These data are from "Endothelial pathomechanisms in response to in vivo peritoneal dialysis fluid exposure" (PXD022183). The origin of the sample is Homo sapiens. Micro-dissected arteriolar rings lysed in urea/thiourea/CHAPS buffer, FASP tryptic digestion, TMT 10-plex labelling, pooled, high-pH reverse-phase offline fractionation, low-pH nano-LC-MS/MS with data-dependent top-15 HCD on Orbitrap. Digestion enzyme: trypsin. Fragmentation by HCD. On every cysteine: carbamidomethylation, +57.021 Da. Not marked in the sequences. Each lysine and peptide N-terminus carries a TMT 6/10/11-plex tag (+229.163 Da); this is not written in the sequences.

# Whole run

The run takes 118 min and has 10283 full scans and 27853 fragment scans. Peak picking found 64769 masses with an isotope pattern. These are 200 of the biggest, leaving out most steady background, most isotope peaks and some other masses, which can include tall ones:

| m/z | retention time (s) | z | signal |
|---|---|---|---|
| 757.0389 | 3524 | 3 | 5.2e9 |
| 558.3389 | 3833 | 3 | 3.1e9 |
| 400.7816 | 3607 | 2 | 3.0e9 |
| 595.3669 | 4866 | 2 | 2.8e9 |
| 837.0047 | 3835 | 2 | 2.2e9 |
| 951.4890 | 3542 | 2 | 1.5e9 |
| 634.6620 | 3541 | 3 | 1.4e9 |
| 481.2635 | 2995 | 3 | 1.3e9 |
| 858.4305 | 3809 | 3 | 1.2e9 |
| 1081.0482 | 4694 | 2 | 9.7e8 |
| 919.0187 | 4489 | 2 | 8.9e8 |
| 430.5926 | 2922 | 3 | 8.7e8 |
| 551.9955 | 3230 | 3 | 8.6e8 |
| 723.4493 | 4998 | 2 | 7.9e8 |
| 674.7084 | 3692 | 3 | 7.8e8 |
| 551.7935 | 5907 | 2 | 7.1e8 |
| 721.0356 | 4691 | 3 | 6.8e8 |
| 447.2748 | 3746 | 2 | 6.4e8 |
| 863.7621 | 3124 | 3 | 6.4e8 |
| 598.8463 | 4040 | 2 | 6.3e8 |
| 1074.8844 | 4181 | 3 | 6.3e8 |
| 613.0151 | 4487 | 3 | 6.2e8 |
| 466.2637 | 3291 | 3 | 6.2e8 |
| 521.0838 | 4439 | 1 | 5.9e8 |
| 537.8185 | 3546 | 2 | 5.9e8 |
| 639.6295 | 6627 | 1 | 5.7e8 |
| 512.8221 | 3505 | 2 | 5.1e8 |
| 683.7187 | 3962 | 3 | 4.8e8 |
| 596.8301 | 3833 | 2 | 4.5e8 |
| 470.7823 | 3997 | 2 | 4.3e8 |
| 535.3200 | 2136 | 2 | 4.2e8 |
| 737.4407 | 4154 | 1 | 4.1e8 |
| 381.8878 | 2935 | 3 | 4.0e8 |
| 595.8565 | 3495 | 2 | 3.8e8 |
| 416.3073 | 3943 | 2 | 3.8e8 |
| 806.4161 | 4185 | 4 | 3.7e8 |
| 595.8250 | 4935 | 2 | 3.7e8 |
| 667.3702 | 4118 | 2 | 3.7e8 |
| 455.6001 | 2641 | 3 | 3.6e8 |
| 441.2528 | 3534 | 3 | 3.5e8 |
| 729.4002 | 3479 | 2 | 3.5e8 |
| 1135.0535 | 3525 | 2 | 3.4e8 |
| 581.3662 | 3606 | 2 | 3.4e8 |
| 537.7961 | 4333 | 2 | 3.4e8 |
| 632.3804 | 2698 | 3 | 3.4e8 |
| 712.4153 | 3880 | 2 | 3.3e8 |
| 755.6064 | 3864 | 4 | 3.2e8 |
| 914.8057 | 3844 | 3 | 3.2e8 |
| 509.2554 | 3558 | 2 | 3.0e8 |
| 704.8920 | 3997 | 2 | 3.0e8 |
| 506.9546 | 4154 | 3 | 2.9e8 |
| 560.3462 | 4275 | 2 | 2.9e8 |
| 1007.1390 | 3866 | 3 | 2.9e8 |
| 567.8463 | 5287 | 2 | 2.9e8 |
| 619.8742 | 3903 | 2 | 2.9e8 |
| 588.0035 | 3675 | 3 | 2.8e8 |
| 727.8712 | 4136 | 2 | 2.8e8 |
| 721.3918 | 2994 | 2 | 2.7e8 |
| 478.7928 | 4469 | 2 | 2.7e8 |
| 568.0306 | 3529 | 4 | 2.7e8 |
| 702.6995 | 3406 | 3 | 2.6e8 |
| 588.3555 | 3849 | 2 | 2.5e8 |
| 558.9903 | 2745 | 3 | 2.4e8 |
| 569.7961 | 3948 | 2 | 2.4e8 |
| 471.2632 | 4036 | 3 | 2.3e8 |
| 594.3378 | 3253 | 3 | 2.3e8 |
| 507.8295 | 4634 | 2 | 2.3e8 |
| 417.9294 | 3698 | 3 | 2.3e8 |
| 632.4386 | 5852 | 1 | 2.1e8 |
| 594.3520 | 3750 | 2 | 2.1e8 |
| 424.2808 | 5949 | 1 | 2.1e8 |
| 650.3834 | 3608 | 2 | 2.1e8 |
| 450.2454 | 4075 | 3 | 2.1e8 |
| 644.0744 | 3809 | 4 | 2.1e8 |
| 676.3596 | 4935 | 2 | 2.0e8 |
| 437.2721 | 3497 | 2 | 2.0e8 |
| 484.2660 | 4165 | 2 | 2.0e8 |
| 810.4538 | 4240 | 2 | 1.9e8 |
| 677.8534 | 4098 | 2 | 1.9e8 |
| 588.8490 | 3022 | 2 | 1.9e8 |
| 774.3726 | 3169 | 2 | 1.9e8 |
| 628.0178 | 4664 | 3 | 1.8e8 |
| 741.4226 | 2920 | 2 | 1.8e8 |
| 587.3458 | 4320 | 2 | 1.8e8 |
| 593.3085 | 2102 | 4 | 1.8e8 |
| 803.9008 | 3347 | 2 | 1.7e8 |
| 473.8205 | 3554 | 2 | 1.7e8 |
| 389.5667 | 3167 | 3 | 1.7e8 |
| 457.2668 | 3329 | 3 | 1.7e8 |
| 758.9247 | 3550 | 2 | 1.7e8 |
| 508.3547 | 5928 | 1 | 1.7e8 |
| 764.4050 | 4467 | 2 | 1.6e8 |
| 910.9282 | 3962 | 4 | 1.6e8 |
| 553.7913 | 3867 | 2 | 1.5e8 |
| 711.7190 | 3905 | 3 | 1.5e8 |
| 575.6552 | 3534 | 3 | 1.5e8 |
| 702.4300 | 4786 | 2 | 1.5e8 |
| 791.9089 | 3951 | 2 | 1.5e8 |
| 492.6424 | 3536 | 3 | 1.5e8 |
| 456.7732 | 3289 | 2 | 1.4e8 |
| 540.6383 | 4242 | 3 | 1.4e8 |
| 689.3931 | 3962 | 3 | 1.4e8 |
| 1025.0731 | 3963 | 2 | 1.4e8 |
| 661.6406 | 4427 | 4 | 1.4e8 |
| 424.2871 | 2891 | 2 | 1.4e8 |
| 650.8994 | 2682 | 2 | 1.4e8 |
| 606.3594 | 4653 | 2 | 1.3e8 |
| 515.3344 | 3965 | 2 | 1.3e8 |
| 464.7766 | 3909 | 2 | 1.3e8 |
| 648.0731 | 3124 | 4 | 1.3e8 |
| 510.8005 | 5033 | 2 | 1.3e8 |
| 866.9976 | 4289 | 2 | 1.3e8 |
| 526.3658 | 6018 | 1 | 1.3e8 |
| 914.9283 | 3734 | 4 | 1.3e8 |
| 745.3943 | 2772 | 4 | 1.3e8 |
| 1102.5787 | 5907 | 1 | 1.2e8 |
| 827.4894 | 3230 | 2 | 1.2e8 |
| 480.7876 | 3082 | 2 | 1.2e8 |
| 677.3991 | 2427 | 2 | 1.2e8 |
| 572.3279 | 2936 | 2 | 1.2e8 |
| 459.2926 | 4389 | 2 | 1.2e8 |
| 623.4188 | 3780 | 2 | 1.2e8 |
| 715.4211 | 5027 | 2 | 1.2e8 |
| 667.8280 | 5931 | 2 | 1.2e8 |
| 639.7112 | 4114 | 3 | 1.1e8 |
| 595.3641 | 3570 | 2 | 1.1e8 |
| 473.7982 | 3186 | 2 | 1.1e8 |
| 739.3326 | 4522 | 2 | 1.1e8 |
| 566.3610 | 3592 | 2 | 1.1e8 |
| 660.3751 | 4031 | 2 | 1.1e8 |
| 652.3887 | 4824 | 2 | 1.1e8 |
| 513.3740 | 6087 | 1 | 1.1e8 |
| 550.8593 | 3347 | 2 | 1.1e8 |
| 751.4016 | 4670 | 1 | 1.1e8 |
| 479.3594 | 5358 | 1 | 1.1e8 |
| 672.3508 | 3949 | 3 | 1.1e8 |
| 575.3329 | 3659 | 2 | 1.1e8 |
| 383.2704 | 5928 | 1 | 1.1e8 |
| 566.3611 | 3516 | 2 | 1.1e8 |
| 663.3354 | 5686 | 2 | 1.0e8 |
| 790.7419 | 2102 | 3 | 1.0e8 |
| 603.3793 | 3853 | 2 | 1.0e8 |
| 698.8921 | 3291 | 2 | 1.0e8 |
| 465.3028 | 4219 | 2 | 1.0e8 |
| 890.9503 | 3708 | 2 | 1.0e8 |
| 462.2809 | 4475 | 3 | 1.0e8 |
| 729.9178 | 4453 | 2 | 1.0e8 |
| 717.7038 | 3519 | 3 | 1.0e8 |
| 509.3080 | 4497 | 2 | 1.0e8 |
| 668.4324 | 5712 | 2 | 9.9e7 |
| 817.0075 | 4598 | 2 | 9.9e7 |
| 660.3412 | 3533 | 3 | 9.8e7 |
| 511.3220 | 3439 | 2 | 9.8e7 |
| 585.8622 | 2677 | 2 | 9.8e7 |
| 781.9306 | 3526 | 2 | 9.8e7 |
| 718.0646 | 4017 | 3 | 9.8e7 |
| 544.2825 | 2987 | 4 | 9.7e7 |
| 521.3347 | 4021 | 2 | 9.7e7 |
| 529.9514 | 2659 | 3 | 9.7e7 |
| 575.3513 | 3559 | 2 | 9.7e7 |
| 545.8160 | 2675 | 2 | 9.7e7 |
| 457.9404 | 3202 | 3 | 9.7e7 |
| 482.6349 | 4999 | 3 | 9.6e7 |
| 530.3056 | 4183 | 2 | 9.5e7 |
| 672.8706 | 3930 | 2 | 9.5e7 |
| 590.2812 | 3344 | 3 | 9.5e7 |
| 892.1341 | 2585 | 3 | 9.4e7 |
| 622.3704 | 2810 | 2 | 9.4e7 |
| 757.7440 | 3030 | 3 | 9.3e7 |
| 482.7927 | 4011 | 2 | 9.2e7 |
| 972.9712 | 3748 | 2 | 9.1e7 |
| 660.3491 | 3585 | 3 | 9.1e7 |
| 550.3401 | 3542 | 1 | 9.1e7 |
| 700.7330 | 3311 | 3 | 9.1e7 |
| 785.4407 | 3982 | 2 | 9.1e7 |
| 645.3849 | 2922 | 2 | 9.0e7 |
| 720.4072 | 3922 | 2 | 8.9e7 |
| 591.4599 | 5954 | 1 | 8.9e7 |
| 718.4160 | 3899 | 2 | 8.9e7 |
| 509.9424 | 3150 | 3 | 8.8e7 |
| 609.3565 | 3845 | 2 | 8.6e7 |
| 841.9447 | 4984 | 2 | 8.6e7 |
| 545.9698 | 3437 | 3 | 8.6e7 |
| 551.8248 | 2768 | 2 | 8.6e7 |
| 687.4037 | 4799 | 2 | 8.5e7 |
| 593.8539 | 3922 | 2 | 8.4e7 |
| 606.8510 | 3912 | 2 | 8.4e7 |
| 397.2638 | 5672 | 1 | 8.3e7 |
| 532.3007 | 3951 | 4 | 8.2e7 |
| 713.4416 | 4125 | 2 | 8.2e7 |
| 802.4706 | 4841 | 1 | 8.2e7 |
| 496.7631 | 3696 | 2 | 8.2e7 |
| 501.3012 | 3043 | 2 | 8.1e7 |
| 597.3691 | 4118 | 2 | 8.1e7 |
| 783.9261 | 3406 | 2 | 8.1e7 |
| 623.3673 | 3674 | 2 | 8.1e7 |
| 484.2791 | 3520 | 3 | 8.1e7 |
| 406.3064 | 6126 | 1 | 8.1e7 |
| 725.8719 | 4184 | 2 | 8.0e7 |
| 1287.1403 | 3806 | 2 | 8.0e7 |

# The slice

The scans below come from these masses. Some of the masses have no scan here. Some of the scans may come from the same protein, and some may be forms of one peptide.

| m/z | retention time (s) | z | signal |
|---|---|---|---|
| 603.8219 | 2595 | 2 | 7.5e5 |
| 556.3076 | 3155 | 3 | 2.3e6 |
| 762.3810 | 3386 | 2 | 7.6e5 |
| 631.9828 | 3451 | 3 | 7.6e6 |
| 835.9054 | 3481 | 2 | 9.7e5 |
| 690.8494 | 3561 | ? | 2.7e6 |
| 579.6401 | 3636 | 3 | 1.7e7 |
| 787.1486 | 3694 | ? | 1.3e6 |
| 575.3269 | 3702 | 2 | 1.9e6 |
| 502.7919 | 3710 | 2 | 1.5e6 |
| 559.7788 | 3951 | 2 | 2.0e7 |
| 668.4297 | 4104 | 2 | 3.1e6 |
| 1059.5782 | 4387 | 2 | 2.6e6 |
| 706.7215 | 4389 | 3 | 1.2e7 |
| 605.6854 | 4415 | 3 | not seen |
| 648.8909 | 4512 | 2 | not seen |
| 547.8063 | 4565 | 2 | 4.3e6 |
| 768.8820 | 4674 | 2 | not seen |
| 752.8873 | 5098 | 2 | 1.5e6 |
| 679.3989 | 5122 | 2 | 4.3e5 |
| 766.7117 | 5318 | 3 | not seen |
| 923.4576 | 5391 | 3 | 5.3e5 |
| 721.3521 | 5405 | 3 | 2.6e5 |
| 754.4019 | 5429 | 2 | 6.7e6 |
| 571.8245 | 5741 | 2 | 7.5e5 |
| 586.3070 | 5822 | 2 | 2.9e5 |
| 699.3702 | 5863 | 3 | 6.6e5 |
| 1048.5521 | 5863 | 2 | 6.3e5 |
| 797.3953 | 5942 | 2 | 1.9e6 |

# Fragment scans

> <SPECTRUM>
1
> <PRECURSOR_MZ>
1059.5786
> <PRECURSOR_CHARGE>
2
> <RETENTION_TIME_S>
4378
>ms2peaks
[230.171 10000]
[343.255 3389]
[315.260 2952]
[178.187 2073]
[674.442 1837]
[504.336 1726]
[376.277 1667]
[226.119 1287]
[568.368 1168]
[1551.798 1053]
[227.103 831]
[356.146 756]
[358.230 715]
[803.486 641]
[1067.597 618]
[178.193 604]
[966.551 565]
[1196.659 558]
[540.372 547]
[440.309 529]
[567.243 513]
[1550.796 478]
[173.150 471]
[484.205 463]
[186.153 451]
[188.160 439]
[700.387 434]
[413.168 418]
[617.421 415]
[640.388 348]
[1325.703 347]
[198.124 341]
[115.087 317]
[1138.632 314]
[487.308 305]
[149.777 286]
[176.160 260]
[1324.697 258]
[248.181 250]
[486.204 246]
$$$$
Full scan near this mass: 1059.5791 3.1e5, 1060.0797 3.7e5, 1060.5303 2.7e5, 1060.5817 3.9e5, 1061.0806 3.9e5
Fragment annotation: y1 +K 376.277, y2 +Q 504.336, y3 +I 617.421, y4 +G 674.442, y5 +E 803.486, y6 +Y 966.551, y7 +T 1067.597, y8 +A 1138.632, y10 +EG 1324.697, y12 +PE 1550.796, b1 +L 343.255, b2 +P 440.309, b3 +Q 568.368, y2-NH3 487.308, a1 315.260, a3 540.372, int. PQ-CO 198.124, int. PQ 226.119, int. PE 227.103, int. PEE 356.146, int. PEEG 413.168, int. QPEE 484.205, intact tag 230.171, y10 isotope 1325.703
Putative peptide: LPQPEEGATYEGIQK
P(correct): 85%
Alternatives: IPQPEEGATYEGIQK - 15%
The sequence fits with Ile and with Leu.

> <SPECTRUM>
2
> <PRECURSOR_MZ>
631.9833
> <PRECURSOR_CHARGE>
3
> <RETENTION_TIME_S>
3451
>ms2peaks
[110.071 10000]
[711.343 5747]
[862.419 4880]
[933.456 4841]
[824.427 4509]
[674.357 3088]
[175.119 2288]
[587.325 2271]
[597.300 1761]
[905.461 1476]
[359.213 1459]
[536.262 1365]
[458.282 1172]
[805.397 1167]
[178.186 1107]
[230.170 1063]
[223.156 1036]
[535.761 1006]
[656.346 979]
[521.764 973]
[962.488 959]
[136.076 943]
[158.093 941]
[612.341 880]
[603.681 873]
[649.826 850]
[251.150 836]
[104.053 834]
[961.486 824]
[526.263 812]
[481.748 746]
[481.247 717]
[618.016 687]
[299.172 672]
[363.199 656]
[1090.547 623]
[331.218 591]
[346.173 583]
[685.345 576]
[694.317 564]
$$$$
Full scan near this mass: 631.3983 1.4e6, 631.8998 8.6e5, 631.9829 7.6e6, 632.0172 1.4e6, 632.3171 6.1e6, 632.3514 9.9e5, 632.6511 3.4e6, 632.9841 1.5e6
Fragment annotation: y1 +R 175.119, y3 +ST 363.199, y4 +Y 526.263, y5 +A 597.300, y6 +N 711.343, y7 +L 824.427, y8 +H 961.486, y8^2+ 481.247, b1 +E 359.213, b2 +V 458.282, b3 +E 587.325, b4 +S 674.357, b5 +M 805.397, b6 +G 862.419, b7 +A 933.456, b8^2+ +H 535.761, y1-NH3 158.093, y3-NH3 346.173, y6-NH3 694.317, b4-H2O 656.346, a1 331.218, a7 905.461, int. HL-CO 223.156, int. HL 251.150, int. LNA 299.172, imm M 104.053, imm H 110.071, imm Y 136.076, intact tag 230.170, y8^2+ isotope 481.748, y8 isotope 962.488
Putative peptide: EVESMGAHLNAYSTR
P(correct): 99%

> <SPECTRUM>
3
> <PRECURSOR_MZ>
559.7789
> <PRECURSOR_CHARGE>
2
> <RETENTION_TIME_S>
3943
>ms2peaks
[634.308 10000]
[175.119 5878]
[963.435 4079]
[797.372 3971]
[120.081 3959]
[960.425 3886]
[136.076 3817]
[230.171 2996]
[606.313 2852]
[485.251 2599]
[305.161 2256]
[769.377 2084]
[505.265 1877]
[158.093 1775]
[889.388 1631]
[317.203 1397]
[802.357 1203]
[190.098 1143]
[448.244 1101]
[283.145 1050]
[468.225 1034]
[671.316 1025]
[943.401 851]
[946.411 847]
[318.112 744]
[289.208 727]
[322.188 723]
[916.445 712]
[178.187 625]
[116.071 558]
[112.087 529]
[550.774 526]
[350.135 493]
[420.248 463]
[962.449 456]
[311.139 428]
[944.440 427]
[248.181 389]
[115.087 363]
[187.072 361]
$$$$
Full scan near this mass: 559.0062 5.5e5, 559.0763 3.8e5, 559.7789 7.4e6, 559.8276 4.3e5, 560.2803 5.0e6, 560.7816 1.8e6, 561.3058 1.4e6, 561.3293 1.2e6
Fragment annotation: y1 +R 175.119, y2 +F 322.188, y3 +Y 485.251, y5 +GE 671.316, y6 +M 802.357, b1 +S 317.203, b2 +M 448.244, b3 +G 505.265, b4 +E 634.308, b5 +Y 797.372, b6 +F 944.440, y1-NH3 158.093, y2-NH3 305.161, y3-NH3 468.225, a1 289.208, a2 420.248, a4 606.313, a5 769.377, a6 916.445, p-H2O^2+ 550.774, int. GE 187.072, int. YF-CO 283.145, int. YF 311.139, int. MGE 318.112, int. GEY 350.135, imm R-NH3 112.087, imm F 120.081, imm Y 136.076, intact tag 230.171
Putative peptide: SMGEYFR
P(correct): 99%

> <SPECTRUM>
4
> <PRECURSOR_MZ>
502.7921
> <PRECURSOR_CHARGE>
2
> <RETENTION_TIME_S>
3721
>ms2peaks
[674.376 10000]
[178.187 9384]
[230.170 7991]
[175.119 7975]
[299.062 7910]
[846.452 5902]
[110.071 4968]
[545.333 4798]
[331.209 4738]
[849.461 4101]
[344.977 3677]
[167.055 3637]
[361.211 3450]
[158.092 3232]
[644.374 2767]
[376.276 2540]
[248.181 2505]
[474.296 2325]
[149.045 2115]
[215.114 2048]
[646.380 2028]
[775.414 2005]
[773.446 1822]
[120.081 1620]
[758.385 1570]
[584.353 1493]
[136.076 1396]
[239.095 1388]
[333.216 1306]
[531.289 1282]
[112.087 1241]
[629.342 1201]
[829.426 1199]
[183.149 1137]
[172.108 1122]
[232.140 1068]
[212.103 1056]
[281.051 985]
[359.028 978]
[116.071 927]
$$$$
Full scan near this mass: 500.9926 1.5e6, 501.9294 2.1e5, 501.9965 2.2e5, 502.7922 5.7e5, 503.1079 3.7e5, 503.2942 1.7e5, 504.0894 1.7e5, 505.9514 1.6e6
Fragment annotation: y1 +R 175.119, y2 +G 232.140, y3 +V 331.209, y5 +AE 531.289, y6 +L 644.374, b1 +M 361.211, b2 +L 474.296, b3 +A 545.333, b4 +E 674.376, b5 +V 773.446, y1-NH3 158.092, y2-NH3 215.114, a1 333.216, a4 646.380, imm R-NH3 112.087, intact tag 230.170
Putative peptide: MLAEVGR
P(correct): 99%

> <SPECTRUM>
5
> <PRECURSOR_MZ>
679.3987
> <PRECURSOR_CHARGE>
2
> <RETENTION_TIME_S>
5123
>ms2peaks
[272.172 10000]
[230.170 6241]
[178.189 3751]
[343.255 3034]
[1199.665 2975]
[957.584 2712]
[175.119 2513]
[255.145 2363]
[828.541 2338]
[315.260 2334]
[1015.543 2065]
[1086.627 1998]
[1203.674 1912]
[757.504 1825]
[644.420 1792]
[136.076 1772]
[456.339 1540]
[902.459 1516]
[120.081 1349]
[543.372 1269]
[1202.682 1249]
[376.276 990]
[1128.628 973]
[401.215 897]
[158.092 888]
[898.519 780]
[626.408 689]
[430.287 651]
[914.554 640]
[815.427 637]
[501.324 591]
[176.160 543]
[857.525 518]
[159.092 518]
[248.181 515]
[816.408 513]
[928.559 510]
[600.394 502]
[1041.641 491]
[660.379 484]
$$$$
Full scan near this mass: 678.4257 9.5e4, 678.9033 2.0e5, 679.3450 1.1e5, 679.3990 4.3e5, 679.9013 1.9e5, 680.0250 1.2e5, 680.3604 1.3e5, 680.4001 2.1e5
Fragment annotation: y1 +R 175.119, y2 +P 272.172, y3 +E 401.215, y7 815.427, y8 +S 902.459, y9 +L 1015.543, b1 +L 343.255, b2 +L 456.339, b3 +S 543.372, b4 +T 644.420, b5 +L 757.504, b6 +A 828.541, b7 +E 957.584, b8 +E 1086.627, y1-NH3 158.092, y2-NH3 255.145, b4-H2O 626.408, a1 315.260, intact tag 230.170
Putative peptide: LLSTLAEEPR
P(correct): 99%

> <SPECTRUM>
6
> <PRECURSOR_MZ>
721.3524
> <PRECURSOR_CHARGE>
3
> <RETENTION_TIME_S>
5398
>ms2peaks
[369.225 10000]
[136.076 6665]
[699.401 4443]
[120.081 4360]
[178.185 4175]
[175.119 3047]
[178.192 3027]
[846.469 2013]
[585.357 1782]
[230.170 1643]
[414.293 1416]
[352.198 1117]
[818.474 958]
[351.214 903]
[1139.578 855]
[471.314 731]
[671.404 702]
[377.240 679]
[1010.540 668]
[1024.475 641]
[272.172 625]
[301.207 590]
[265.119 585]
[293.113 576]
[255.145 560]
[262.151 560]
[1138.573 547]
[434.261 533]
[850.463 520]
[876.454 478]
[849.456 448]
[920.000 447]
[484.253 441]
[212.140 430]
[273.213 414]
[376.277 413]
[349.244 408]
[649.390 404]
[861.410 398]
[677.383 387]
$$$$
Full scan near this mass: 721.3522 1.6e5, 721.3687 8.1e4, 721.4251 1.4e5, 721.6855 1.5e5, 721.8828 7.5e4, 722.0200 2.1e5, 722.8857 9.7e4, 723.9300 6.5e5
Fragment annotation: y1 +R 175.119, y2 +P 272.172, y3 +P 369.225, y4 +D 484.253, y7 +YVD 861.410, y8 +Y 1024.475, b1 +A 301.207, b2 +L 414.293, b3 +G 471.314, b4 +N 585.357, b5 +N 699.401, b6 +F 846.469, b8 +YE 1138.573, y2-NH3 255.145, y3-H2O 351.214, y3-NH3 352.198, a1 273.213, a5 671.404, a6 818.474, int. YE-CO 265.119, int. YE 293.113, imm F 120.081, imm Y 136.076, intact tag 230.170
Putative peptide: ALGNNFYEYYVDDPPR
P(correct): 99%

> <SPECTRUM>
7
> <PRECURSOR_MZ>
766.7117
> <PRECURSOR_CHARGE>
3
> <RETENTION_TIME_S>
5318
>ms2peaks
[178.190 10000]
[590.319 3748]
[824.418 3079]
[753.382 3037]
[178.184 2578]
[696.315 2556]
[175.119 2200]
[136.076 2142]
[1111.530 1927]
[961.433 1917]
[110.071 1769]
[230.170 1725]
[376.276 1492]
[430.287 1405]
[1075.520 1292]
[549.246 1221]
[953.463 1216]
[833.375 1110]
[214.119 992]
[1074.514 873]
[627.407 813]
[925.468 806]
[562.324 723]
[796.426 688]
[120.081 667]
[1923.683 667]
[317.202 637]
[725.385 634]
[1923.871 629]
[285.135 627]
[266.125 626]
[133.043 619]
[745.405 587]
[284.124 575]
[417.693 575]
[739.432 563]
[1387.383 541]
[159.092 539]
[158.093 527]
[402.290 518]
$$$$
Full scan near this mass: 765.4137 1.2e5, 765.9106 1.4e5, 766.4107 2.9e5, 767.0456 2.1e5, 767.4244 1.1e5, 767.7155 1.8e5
Fragment annotation: y1 +R 175.119, y4 +VCD 549.246, y5 +F 696.315, y6 +H 833.375, y8 +GA 961.433, y9 +L 1074.514, b1 +S 317.202, b2 +I 430.287, b3 +C 590.319, b4 +Y 753.382, b5 +A 824.418, b6 +E 953.463, b8 +TG 1111.530, y1-NH3 158.093, a2 402.290, a3 562.324, a4 725.385, a5 796.426, a6 925.468, int. GAH 266.125, int. HF 285.135, imm H 110.071, imm F 120.081, imm C(cam) 133.043, imm Y 136.076, intact tag 230.170
Putative peptide: SICYAETGLLGAHFVCDR
P(correct): 99%

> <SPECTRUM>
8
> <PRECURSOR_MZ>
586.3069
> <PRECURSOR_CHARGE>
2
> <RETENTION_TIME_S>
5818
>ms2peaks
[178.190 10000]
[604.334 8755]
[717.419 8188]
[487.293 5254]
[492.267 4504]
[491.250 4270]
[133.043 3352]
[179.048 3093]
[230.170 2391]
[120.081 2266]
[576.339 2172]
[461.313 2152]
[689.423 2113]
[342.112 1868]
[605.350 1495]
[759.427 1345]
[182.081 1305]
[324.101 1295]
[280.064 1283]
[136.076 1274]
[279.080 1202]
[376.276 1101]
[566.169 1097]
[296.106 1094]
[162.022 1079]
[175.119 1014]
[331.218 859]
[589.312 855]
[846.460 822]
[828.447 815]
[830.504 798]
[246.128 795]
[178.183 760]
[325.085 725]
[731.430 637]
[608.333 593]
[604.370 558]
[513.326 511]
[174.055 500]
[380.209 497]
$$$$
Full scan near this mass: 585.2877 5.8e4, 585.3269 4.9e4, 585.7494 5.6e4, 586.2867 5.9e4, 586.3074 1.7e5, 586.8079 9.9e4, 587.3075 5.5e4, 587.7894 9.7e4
Fragment annotation: y1 +Y 182.081, y2 +C 342.112, b1 +T 331.218, b2 +C 491.250, b3 +L 604.334, b4 +L 717.419, b5 +I 830.504, y2-H2O 324.101, a3 576.339, a4 689.423, imm C(cam) 133.043, imm Y 136.076, intact tag 230.170
Putative peptide: TCLLICY
P(correct): 99%

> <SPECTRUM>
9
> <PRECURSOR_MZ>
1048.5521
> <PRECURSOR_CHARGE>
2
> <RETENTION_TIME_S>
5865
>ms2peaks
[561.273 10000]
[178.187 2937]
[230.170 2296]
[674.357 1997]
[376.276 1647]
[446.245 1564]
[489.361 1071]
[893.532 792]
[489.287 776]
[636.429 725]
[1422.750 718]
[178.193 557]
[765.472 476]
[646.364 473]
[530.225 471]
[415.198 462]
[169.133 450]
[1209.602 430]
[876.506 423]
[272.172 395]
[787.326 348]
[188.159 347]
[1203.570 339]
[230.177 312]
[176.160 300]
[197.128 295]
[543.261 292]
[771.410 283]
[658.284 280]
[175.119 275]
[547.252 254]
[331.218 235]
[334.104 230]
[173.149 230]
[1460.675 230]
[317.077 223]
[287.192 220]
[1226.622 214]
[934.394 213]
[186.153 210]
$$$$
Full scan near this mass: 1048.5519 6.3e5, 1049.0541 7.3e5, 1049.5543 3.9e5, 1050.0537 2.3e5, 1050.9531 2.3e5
Fragment annotation: y1 +K 376.276, y2 +L 489.361, y3 +F 636.429, y4 +E 765.472, y5 +Q 893.532, y7 +W(diox)D 1226.622, y9 +PV 1422.750, b1 +T 331.218, b2 +D 446.245, b3 +D 561.273, b4 +I 674.357, b5 +P 771.410, b8 +VW(diox)D 1203.570, b10 +QE 1460.675, y5-NH3 876.506, y7-NH3 1209.602, b3-H2O 543.261, a4 646.364, int. PV-CO 169.133, int. PV 197.128, int. W(diox)D 334.104, int. PVW(diox) 415.198, int. PVW(diox)D 530.225, int. PVW(diox)DQ 658.284, int. PVW(diox)DQE 787.326, intact tag 230.170
Putative peptide: TDDIPVW(diox)DQEFLK
P(correct): 90%

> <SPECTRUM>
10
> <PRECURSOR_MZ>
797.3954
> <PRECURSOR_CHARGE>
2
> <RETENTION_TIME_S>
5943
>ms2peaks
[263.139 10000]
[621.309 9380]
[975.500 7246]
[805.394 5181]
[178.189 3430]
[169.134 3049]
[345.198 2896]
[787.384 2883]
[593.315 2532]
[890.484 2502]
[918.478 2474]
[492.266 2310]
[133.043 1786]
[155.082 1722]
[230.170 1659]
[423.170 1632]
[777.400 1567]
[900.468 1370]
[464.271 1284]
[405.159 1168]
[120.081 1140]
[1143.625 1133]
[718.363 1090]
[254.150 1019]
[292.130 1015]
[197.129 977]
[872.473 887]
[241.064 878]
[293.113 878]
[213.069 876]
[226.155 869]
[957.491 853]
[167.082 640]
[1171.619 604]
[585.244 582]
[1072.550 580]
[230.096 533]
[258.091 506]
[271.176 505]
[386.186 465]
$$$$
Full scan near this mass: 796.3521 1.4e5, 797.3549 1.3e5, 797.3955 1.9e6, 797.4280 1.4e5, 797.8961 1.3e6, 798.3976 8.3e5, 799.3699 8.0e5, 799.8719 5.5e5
Fragment annotation: y2 +PF 263.139, y3 +C 423.170, b1 +D 345.198, b2 +F 492.266, b3 +E 621.309, b4 +P 718.363, b5 +S 805.394, b6 +L 918.478, b7 +G 975.500, b8 +P 1072.550, b9 +V 1171.619, y3-H2O 405.159, b5-H2O 787.384, b6-H2O 900.468, b7-H2O 957.491, a2 464.271, a3 593.315, a5 777.400, a6 890.484, a9 1143.625, int. GP 155.082, int. PV-CO 169.134, int. PV 197.129, int. CP-CO 230.096, int. GPV 254.150, int. CP 258.091, imm F 120.081, imm C(cam) 133.043, intact tag 230.170
Putative peptide: DFEPSLGPVCPF
P(correct): 99%

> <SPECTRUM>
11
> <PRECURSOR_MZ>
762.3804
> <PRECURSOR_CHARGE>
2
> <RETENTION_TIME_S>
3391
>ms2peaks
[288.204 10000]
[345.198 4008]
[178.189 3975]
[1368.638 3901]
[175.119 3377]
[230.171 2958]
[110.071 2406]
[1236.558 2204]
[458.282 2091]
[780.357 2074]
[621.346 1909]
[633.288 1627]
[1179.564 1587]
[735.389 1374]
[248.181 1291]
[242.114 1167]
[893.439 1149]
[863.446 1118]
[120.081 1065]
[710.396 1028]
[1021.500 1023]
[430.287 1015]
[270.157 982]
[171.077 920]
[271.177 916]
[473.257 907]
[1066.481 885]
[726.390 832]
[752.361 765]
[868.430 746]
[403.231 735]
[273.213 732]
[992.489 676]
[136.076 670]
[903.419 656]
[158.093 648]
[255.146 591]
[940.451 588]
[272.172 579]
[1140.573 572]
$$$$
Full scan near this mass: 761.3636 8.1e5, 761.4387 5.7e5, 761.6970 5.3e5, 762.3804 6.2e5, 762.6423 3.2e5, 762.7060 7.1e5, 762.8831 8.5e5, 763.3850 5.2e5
Fragment annotation: y1 +R 175.119, y2 +L 288.204, y3 +D 403.231, y7 903.419, y8 +Y 1066.481, y9 +I 1179.564, b1 +D 345.198, b2 +I 458.282, b3 +Y 621.346, b4 +N 735.389, b5 +Q 863.446, b6 +E 992.489, b8 +ED 1236.558, y1-NH3 158.093, y2-NH3 271.177, a2 430.287, imm Y 136.076, intact tag 230.171
Putative peptide: DIYNQEEDLR
P(correct): 99%

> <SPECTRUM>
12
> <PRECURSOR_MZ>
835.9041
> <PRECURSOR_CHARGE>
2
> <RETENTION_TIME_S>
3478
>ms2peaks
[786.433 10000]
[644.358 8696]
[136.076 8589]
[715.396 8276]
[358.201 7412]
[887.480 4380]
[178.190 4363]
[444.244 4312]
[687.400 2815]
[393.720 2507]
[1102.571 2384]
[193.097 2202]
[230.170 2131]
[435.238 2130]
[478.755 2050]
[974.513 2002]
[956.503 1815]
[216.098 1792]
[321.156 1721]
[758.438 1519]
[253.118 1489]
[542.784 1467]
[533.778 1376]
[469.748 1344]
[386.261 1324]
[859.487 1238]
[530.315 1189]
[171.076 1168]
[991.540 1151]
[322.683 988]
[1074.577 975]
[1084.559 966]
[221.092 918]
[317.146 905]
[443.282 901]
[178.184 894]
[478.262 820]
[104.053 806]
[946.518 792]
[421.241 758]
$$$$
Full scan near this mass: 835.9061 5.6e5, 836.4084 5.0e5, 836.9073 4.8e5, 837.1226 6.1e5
Fragment annotation: y2 +YA 253.118, b2 +GV 386.261, b3 +G 443.282, b4 +S 530.315, b5 +N 644.358, b6 +A 715.396, b7 +A 786.433, b8 +T 887.480, b9 +S 974.513, b10 +Q 1102.571, b9-H2O 956.503, b10-H2O 1084.559, a6 687.400, a7 758.438, a8 859.487, a9 946.518, a10 1074.577, int. GY-CO 193.097, int. SQ 216.098, int. GY 221.092, int. TSQ 317.146, imm M 104.053, imm Y 136.076, intact tag 230.170
Putative peptide: GVGSNAATSQMAGGYA
P(correct): 99%

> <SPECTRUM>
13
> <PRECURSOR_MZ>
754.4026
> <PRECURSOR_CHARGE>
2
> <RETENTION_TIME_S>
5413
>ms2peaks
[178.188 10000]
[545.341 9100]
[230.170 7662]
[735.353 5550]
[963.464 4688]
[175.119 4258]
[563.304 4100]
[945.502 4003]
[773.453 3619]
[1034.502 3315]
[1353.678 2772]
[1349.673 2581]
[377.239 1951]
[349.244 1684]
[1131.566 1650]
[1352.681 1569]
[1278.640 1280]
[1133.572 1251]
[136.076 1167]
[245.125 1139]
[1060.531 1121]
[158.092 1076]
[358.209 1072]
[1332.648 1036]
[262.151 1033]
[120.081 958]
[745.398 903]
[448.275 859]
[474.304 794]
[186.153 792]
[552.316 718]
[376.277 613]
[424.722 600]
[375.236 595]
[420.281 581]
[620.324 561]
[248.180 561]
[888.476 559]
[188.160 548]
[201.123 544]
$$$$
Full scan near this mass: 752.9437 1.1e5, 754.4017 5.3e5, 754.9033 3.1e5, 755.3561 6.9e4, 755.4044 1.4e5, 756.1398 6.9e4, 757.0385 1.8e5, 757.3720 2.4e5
Fragment annotation: y1 +R 175.119, y2 +S 262.151, y3 +L 375.236, y4 +V 474.304, y5 +A 545.341, y7 +LD 773.453, y8 +D 888.476, y9 +G 945.502, y10 +D 1060.531, y11 +A 1131.566, b1 +F 377.239, b2 +A 448.275, b3 +D 563.304, b4 +G 620.324, b5 +D 735.353, b7 +LD 963.464, b8 +A 1034.502, b9 +V 1133.572, y1-NH3 158.092, y2-NH3 245.125, y3-NH3 358.209, a1 349.244, a2 420.281, p-H2O^2+ 745.398, int. LS 201.123, imm F 120.081, intact tag 230.170
Putative peptide: FADGDLDAVLSR
P(correct): 99%

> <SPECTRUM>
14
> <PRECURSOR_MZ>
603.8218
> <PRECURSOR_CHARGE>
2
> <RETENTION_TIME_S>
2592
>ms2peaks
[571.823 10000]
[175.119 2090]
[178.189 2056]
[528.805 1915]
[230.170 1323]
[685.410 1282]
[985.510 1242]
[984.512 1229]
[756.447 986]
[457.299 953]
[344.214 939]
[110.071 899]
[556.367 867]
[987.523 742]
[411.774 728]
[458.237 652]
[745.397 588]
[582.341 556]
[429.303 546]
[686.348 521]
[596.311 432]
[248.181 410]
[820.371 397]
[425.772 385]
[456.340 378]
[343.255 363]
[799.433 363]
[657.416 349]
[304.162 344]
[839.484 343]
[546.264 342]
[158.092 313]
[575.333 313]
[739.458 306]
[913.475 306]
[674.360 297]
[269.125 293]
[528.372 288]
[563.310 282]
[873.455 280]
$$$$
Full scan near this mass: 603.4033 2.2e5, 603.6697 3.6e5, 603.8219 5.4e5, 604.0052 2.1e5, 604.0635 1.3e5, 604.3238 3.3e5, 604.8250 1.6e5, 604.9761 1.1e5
Fragment annotation: y1 +R 175.119, y2 +E 304.162, b1 +N 344.214, b2 +I 457.299, b3 +V 556.367, b4 +E 685.410, b5 +A 756.447, y1-NH3 158.092, y4-CH4SO 458.237, y6-CH4SO 686.348, y7-CH4SO 799.433, b6-CH4SO 839.484, a2 429.303, a3 528.372, a4 657.416, p-CH4SO^2+ 571.823, intact tag 230.170
Putative peptide: NIVEAM(ox)ER
P(correct): 99%

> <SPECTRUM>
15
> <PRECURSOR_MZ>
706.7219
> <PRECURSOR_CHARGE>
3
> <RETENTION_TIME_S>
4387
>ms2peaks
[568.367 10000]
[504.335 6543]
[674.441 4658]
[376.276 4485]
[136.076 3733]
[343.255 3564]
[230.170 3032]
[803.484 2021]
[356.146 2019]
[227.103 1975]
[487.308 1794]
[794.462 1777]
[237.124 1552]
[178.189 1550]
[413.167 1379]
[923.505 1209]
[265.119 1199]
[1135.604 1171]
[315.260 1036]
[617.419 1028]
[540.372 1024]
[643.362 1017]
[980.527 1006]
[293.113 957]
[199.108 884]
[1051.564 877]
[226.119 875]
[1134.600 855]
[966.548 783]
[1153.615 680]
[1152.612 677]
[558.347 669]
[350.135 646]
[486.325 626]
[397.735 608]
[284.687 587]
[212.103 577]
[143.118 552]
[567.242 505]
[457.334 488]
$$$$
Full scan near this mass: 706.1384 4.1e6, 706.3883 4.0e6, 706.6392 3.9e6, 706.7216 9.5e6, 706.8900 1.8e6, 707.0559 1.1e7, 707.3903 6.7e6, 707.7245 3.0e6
The same neutral mass as scan 1, in a different charge state and at about the same time. The peaks in common include scan 1's b1, b3, y1, y2, y3, y4, y5 and y6.
Fragment annotation: y1 +K 376.276, y2 +Q 504.335, y3 +I 617.419, y4 +G 674.441, y5 +E 803.484, y6 +Y 966.548, b1 +L 343.255, b3 +PQ 568.367, b5 +PE 794.462, b6 +E 923.505, b7 +G 980.527, b8 +A 1051.564, b9 +T 1152.612, y2-H2O 486.325, y2-NH3 487.308, b9-H2O 1134.600, a1 315.260, a3 540.372, int. PE-CO 199.108, int. PQ 226.119, int. PE 227.103, int. TY-CO 237.124, int. TY 265.119, int. YE 293.113, int. YEG 350.135, int. PEE 356.146, int. PEEG 413.167, imm Y 136.076, intact tag 230.170, b9-H2O isotope 1135.604, b9 isotope 1153.615
Putative peptide: LPQPEEGATYEGIQK
P(correct): 85%
Alternatives: IPQPEEGATYEGIQK - 15%
The sequence fits with Ile and with Leu.

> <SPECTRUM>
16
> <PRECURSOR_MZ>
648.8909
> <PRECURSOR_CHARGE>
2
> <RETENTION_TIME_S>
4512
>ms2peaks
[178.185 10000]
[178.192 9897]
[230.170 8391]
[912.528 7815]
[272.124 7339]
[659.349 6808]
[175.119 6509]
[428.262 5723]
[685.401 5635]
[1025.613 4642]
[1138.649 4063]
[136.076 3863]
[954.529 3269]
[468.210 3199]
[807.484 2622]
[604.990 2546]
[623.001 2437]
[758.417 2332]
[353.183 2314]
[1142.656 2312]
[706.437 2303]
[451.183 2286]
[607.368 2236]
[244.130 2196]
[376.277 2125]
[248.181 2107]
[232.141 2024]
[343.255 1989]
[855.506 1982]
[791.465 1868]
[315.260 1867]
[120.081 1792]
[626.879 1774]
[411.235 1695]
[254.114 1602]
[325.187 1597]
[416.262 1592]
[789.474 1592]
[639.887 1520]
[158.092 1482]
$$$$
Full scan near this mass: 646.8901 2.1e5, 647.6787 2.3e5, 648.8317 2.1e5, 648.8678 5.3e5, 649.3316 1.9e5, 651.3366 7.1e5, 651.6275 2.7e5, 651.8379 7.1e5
Fragment annotation: y1 +R 175.119, y7 791.465, y8 +Y 954.529, b1 +L 343.255, b3 +YT 607.368, b4 +V 706.437, b5 +T 807.484, y1-NH3 158.092, b5-H2O 789.474, a1 315.260, p-H2O^2+ 639.887, imm Y 136.076, intact tag 230.170
Putative peptide: LYTVTITTR
P(correct): 99%

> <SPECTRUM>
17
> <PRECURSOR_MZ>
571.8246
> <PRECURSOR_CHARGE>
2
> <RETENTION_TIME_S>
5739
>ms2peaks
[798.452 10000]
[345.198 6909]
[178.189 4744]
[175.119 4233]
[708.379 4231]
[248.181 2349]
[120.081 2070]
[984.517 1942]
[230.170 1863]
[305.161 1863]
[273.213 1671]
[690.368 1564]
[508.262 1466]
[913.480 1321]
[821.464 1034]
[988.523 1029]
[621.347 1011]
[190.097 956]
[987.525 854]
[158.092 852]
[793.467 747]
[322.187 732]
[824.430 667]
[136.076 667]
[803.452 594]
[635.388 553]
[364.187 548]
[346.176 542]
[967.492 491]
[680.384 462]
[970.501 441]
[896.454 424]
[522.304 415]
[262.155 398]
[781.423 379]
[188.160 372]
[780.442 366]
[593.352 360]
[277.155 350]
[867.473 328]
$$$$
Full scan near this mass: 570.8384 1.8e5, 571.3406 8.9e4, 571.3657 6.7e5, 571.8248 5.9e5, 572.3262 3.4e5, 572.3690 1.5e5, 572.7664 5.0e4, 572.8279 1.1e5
Fragment annotation: y1 +R 175.119, y2 +F 322.187, y4 +SI 522.304, y5 +L 635.388, y6 +Y 798.452, b1 +N(deam) 345.198, b2 +Y 508.262, b3 +L 621.347, b4 +S 708.379, b5 +I 821.464, y1-NH3 158.092, y2-NH3 305.161, y6-H2O 780.442, y6-NH3 781.423, b4-H2O 690.368, b5-H2O 803.452, a3 593.352, a4 680.384, a5 793.467, int. YL 277.155, int. YLS-H2O 346.176, int. YLS 364.187, imm F 120.081, imm Y 136.076, intact tag 230.170
Putative peptide: N(deam)YLSIFR
P(correct): 99%

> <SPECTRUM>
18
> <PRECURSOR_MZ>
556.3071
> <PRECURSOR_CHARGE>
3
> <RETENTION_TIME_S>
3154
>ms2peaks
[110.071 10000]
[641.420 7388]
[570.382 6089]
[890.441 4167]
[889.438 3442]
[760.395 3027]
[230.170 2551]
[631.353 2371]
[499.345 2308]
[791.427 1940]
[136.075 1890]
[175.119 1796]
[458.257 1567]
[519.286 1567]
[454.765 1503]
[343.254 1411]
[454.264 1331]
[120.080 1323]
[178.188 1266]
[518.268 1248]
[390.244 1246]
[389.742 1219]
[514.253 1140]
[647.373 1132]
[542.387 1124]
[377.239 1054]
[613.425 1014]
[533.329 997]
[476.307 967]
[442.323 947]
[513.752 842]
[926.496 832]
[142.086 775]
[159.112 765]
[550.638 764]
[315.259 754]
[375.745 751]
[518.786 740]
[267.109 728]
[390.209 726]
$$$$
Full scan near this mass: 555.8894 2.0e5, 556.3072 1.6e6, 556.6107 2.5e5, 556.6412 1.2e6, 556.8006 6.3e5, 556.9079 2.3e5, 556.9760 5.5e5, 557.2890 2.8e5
Fragment annotation: y1 +R 175.119, y3 +QS 390.209, y4 +Q 518.268, y5 +L 631.353, y6 +E 760.395, y7 +E 889.438, y8^2+ +H 513.752, b1 +L 343.254, b2 +V 442.323, b3 +G 499.345, b4 +A 570.382, b5 +A 641.420, b6^2+ +H 389.742, b7^2+ +E 454.264, b8^2+ +E 518.786, a1 315.259, a4 542.387, a5 613.425, int. HE 267.109, imm H 110.071, intact tag 230.170, b7^2+ isotope 454.765
Putative peptide: LVGAAHEELQQSR
P(correct): 99%

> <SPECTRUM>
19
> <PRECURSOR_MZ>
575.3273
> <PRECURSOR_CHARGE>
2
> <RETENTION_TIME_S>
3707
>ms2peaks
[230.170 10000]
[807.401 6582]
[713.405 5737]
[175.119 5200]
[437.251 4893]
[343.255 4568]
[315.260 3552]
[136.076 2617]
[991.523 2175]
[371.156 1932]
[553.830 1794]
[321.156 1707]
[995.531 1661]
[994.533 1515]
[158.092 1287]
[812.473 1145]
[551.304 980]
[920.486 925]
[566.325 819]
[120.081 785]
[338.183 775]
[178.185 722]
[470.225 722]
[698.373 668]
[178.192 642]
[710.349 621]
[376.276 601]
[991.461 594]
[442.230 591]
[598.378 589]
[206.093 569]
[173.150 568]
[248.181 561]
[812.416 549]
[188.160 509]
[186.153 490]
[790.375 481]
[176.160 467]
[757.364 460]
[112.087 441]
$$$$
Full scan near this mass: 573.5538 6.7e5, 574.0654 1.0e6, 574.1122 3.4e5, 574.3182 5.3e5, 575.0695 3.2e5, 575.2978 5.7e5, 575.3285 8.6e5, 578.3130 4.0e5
Fragment annotation: y1 +R 175.119, y2 +Y 338.183, y3 +V 437.251, y6 +SAD 710.349, y7 +P 807.401, b1 +L 343.255, b4 +PSA 598.378, b5 +D 713.405, b6 +V 812.473, y1-NH3 158.092, y2-NH3 321.156, y7-NH3 790.375, a1 315.260, p-H2O^2+ 566.325, int. PSAD 371.156, int. PSADV 470.225, imm R-NH3 112.087, imm Y 136.076, intact tag 230.170
Putative peptide: LPSADVYR
P(correct): 99%
Another precursor seems to contribute: YSAFNYR [z=2] - b3 551.304, b4 698.373, y6 757.364, b5 812.416

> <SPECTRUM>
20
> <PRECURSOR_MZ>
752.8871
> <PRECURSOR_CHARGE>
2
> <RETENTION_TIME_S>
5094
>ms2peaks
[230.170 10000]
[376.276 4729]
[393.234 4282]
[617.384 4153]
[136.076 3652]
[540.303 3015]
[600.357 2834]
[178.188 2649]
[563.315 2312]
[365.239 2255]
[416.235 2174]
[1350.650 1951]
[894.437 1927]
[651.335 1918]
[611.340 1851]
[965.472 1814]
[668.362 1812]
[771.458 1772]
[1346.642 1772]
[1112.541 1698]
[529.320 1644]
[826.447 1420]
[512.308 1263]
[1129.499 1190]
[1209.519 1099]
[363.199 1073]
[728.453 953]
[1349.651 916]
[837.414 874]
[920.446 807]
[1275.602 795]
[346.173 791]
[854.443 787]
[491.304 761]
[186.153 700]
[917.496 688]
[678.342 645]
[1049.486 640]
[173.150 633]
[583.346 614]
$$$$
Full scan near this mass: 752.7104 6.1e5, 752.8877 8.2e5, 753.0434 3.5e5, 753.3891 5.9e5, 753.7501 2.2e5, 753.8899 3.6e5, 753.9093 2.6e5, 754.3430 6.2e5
Fragment annotation: y1 +K 376.276, y2 +D 491.304, y3 +C 651.335, y4 +W 837.414, y5 +G 894.437, y6 +A 965.472, y7 +F 1112.541, b1 +Y 393.234, b2 +F 540.303, b3 +A 611.340, b4 +G 668.362, b5 +W 854.443, b7 +CD 1129.499, a1 365.239, a2 512.308, a3 583.346, a5 826.447, imm Y 136.076, intact tag 230.170
Putative peptide: YFAGWCDK
P(correct): 99%

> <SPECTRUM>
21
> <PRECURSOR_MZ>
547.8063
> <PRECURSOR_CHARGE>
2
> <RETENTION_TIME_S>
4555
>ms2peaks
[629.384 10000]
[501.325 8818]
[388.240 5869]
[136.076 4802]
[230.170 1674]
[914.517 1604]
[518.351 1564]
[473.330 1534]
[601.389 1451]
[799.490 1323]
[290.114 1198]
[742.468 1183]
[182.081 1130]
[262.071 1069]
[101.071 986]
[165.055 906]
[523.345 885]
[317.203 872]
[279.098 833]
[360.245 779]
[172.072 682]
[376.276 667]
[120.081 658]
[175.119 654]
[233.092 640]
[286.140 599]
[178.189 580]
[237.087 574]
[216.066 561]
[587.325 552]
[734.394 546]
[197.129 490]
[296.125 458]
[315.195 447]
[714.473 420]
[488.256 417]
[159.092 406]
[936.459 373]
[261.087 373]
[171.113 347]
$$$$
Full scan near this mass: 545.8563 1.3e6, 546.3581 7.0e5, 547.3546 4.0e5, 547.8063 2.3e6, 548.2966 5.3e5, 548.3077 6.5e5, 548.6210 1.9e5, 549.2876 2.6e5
Fragment annotation: y1 +Y 182.081, y2 +N 296.125, b1 +S 317.203, b2 +A 388.240, b3 +I 501.325, b4 +Q 629.384, b5 +L 742.468, b6 +G 799.490, y2-NH3 279.098, a2 360.245, a3 473.330, a4 601.389, a5 714.473, int. LG 171.113, int. GN 172.072, imm Q 101.071, imm Y 136.076, intact tag 230.170
Putative peptide: SAIQLGNY
P(correct): 99%

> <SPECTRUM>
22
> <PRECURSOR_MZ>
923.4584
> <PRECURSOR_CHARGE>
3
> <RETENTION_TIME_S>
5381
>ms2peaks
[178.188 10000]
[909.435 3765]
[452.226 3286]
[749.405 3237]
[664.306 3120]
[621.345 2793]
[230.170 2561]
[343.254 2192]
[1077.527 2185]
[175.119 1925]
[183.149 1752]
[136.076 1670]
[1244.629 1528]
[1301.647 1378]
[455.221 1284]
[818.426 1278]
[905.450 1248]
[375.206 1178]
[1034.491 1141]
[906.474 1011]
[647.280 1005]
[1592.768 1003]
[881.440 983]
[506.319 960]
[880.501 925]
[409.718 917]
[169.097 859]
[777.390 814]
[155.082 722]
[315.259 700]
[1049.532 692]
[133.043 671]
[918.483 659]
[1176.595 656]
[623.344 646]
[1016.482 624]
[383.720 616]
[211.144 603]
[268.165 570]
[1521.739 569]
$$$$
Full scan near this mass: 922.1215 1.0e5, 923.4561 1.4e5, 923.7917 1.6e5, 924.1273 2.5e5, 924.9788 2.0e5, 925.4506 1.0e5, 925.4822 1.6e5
Fragment annotation: y1 +R 175.119, y3 +YN 452.226, y5 +PD 664.306, y6 +L 777.390, y7 +Q 905.450, y8 +E 1034.491, y10 +PI 1244.629, y11 +G 1301.647, y13 +GY 1521.739, y14 +A 1592.768, b1 +I 343.254, b2 +Y 506.319, b3 +D 621.345, b4 +Q 749.405, b5 +C 909.435, b7 +PA 1077.527, b8 +V 1176.595, y5-NH3 647.280, y8-H2O 1016.482, a1 315.259, a5 881.440, a7 1049.532, int. GP 155.082, int. PA 169.097, int. PI-CO 183.149, int. PI 211.144, int. PAV 268.165, imm C(cam) 133.043, imm Y 136.076, intact tag 230.170
Putative peptide: IYDQCPAVAGYGPIEQLPDYNR
P(correct): 99%

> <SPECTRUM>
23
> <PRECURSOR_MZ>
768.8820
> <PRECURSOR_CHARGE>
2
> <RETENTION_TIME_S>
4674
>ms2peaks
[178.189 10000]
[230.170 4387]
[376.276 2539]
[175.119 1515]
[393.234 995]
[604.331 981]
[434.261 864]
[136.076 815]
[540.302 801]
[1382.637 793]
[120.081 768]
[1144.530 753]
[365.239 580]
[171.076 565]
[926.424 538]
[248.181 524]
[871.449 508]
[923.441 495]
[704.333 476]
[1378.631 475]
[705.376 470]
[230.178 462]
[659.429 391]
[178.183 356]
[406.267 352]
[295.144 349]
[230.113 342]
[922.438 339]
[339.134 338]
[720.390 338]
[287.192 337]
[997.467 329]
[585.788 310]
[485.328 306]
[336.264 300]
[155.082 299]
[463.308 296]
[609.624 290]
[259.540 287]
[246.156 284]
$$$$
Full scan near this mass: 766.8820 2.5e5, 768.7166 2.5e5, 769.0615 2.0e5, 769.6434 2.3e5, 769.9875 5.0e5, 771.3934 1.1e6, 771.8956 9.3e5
Compared with scan 20, this peptide measures about 31.99 Da heavier. The peaks in common include that scan's b1, b2 and y1. Moved by the same mass: that scan's y5 to 926.424, y6 to 997.467, y7 to 1144.530.
Fragment annotation: y1 +K 376.276, y5 926.424, y6 +A 997.467, y7 +F 1144.530, b1 +Y 393.234, b2 +F 540.302, a1 365.239, imm F 120.081, imm Y 136.076, intact tag 230.170
Putative peptide: YFAGW(diox)CDK
P(correct): 85%
Alternatives: something else - 15%

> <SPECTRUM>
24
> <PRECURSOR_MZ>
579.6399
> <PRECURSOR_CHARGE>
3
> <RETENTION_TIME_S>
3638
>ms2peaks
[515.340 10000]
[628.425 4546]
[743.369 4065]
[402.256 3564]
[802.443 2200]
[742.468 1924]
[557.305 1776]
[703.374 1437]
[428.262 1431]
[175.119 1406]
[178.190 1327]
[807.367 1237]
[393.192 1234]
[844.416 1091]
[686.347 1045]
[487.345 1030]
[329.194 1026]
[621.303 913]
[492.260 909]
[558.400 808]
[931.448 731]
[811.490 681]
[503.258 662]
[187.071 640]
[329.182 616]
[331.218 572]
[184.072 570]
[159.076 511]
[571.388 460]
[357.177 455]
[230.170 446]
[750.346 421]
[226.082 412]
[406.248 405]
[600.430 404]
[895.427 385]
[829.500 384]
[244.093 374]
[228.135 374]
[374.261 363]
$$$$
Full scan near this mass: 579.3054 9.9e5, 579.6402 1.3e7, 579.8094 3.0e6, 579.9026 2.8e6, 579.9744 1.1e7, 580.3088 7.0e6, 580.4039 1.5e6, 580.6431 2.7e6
Fragment annotation: y1 +R 175.119, y3 +AM(ox) 393.192, y4 +V 492.260, y5 +E 621.303, y6 +E 750.346, y7 +G 807.367, b1 +T 331.218, b2 +A 402.256, b3 +L 515.340, b4 +I 628.425, b5 +N 742.468, b6 +S 829.500, y3-CH4SO 329.194, y4-CH4SO 428.262, y5-CH4SO 557.305, y6-CH4SO 686.347, y7-CH4SO 743.369, y8-CH4SO 844.416, y9-CH4SO 931.448, b6-H2O 811.490, a2 374.261, a3 487.345, a4 600.430, int. TG 159.076, int. GE 187.071, int. IN 228.135, intact tag 230.170
Putative peptide: TALINSTGEEVAM(ox)R
P(correct): 99%

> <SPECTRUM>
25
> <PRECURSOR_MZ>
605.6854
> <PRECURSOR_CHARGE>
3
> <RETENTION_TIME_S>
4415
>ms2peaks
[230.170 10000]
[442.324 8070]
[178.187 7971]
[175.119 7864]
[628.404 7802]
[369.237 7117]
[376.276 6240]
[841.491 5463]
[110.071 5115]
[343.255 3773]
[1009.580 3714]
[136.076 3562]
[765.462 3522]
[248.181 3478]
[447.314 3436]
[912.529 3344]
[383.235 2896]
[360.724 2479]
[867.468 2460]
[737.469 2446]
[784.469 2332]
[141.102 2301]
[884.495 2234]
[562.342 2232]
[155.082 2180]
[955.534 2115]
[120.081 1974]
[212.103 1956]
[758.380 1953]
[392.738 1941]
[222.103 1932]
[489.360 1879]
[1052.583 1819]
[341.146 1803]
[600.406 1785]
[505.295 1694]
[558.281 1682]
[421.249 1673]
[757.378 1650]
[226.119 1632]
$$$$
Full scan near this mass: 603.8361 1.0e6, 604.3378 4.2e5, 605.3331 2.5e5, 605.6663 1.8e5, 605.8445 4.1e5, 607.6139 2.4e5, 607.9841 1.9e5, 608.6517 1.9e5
Fragment annotation: no assignments
Putative peptide: unidentified

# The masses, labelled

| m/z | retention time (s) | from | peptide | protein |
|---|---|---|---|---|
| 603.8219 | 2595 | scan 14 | NIVEAM(ox)ER | PPIA |
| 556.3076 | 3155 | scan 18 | LVGAAHEELQQSR | LMNA |
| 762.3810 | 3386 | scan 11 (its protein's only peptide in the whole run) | DIYNQEEDLR | HLA-DRB5 (rests on one peptide) |
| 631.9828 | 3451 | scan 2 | EVESMGAHLNAYSTR | UQCRC1 |
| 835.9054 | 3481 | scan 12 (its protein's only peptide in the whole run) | GVGSNAATSQMAGGYA | PLLP (rests on one peptide) |
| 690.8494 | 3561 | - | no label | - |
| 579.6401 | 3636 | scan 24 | TALINSTGEEVAM(ox)R | LMNA |
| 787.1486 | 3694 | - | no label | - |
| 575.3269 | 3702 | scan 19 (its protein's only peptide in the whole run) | LPSADVYR | SOS1 (rests on one peptide) |
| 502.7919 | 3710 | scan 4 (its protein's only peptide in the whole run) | MLAEVGR | METTL13 (rests on one peptide) |
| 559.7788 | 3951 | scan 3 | SMGEYFR | ATP5F1A |
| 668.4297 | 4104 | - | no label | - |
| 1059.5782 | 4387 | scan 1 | LPQPEEGATYEGIQK | ALDH1L1 (or a close relative) |
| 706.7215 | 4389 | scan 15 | LPQPEEGATYEGIQK | ALDH1L1 (or a close relative) |
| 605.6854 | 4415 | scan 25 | no label | - |
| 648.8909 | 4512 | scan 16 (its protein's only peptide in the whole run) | LYTVTITTR | PTPRB (rests on one peptide) |
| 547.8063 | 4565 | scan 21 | SAIQLGNY | DCN |
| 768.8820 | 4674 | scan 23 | YFAGW(diox)CDK | ALDH1L1 (or a close relative) |
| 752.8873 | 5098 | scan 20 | YFAGWCDK | ALDH1L1 (or a close relative) |
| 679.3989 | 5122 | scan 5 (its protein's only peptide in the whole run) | LLSTLAEEPR | NOS3 (rests on one peptide) |
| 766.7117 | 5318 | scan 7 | SICYAETGLLGAHFVCDR | UQCRC1 |
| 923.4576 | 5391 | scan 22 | IYDQCPAVAGYGPIEQLPDYNR | UQCRC1 |
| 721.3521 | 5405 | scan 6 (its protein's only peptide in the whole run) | ALGNNFYEYYVDDPPR | GCHFR (rests on one peptide) |
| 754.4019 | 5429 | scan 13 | FADGDLDAVLSR | ALDH1L1 |
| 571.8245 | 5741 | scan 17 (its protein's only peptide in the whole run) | N(deam)YLSIFR | CAPN1 (rests on one peptide) |
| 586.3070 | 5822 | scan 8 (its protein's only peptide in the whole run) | TCLLICY | RHOG (rests on one peptide) |
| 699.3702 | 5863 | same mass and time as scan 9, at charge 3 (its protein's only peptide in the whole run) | TDDIPVW(diox)DQEFLK | SKP1 (rests on one peptide) |
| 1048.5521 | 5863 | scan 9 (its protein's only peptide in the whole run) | TDDIPVW(diox)DQEFLK | SKP1 (rests on one peptide) |
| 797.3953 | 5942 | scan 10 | DFEPSLGPVCPF | DCN |

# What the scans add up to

- Scans 1, 13, 15, 20 and 23: 3 peptides of Cytosolic 10-formyltetrahydrofolate dehydrogenase (ALDH1L1, O75891). These scans cover residues 191-205, 532-539 and 815-826 of its 902 residues. 2 of the peptides could also come from a close relative.
- Scans 2, 7 and 22: 3 peptides of Cytochrome b-c1 complex subunit 1, mitochondrial (UQCRC1, P31930). These scans cover residues 112-126, 345-362 and 449-470 of its 480 residues.
- Scans 10 and 21: 2 peptides of Decorin (DCN, P07585). These scans cover residues 45-56 and 351-358 of its 359 residues.
- Scans 18 and 24: 2 peptides of Prelamin-A/C (LMNA, P02545). These scans cover residues 284-296 and 528-541 of its 664 residues.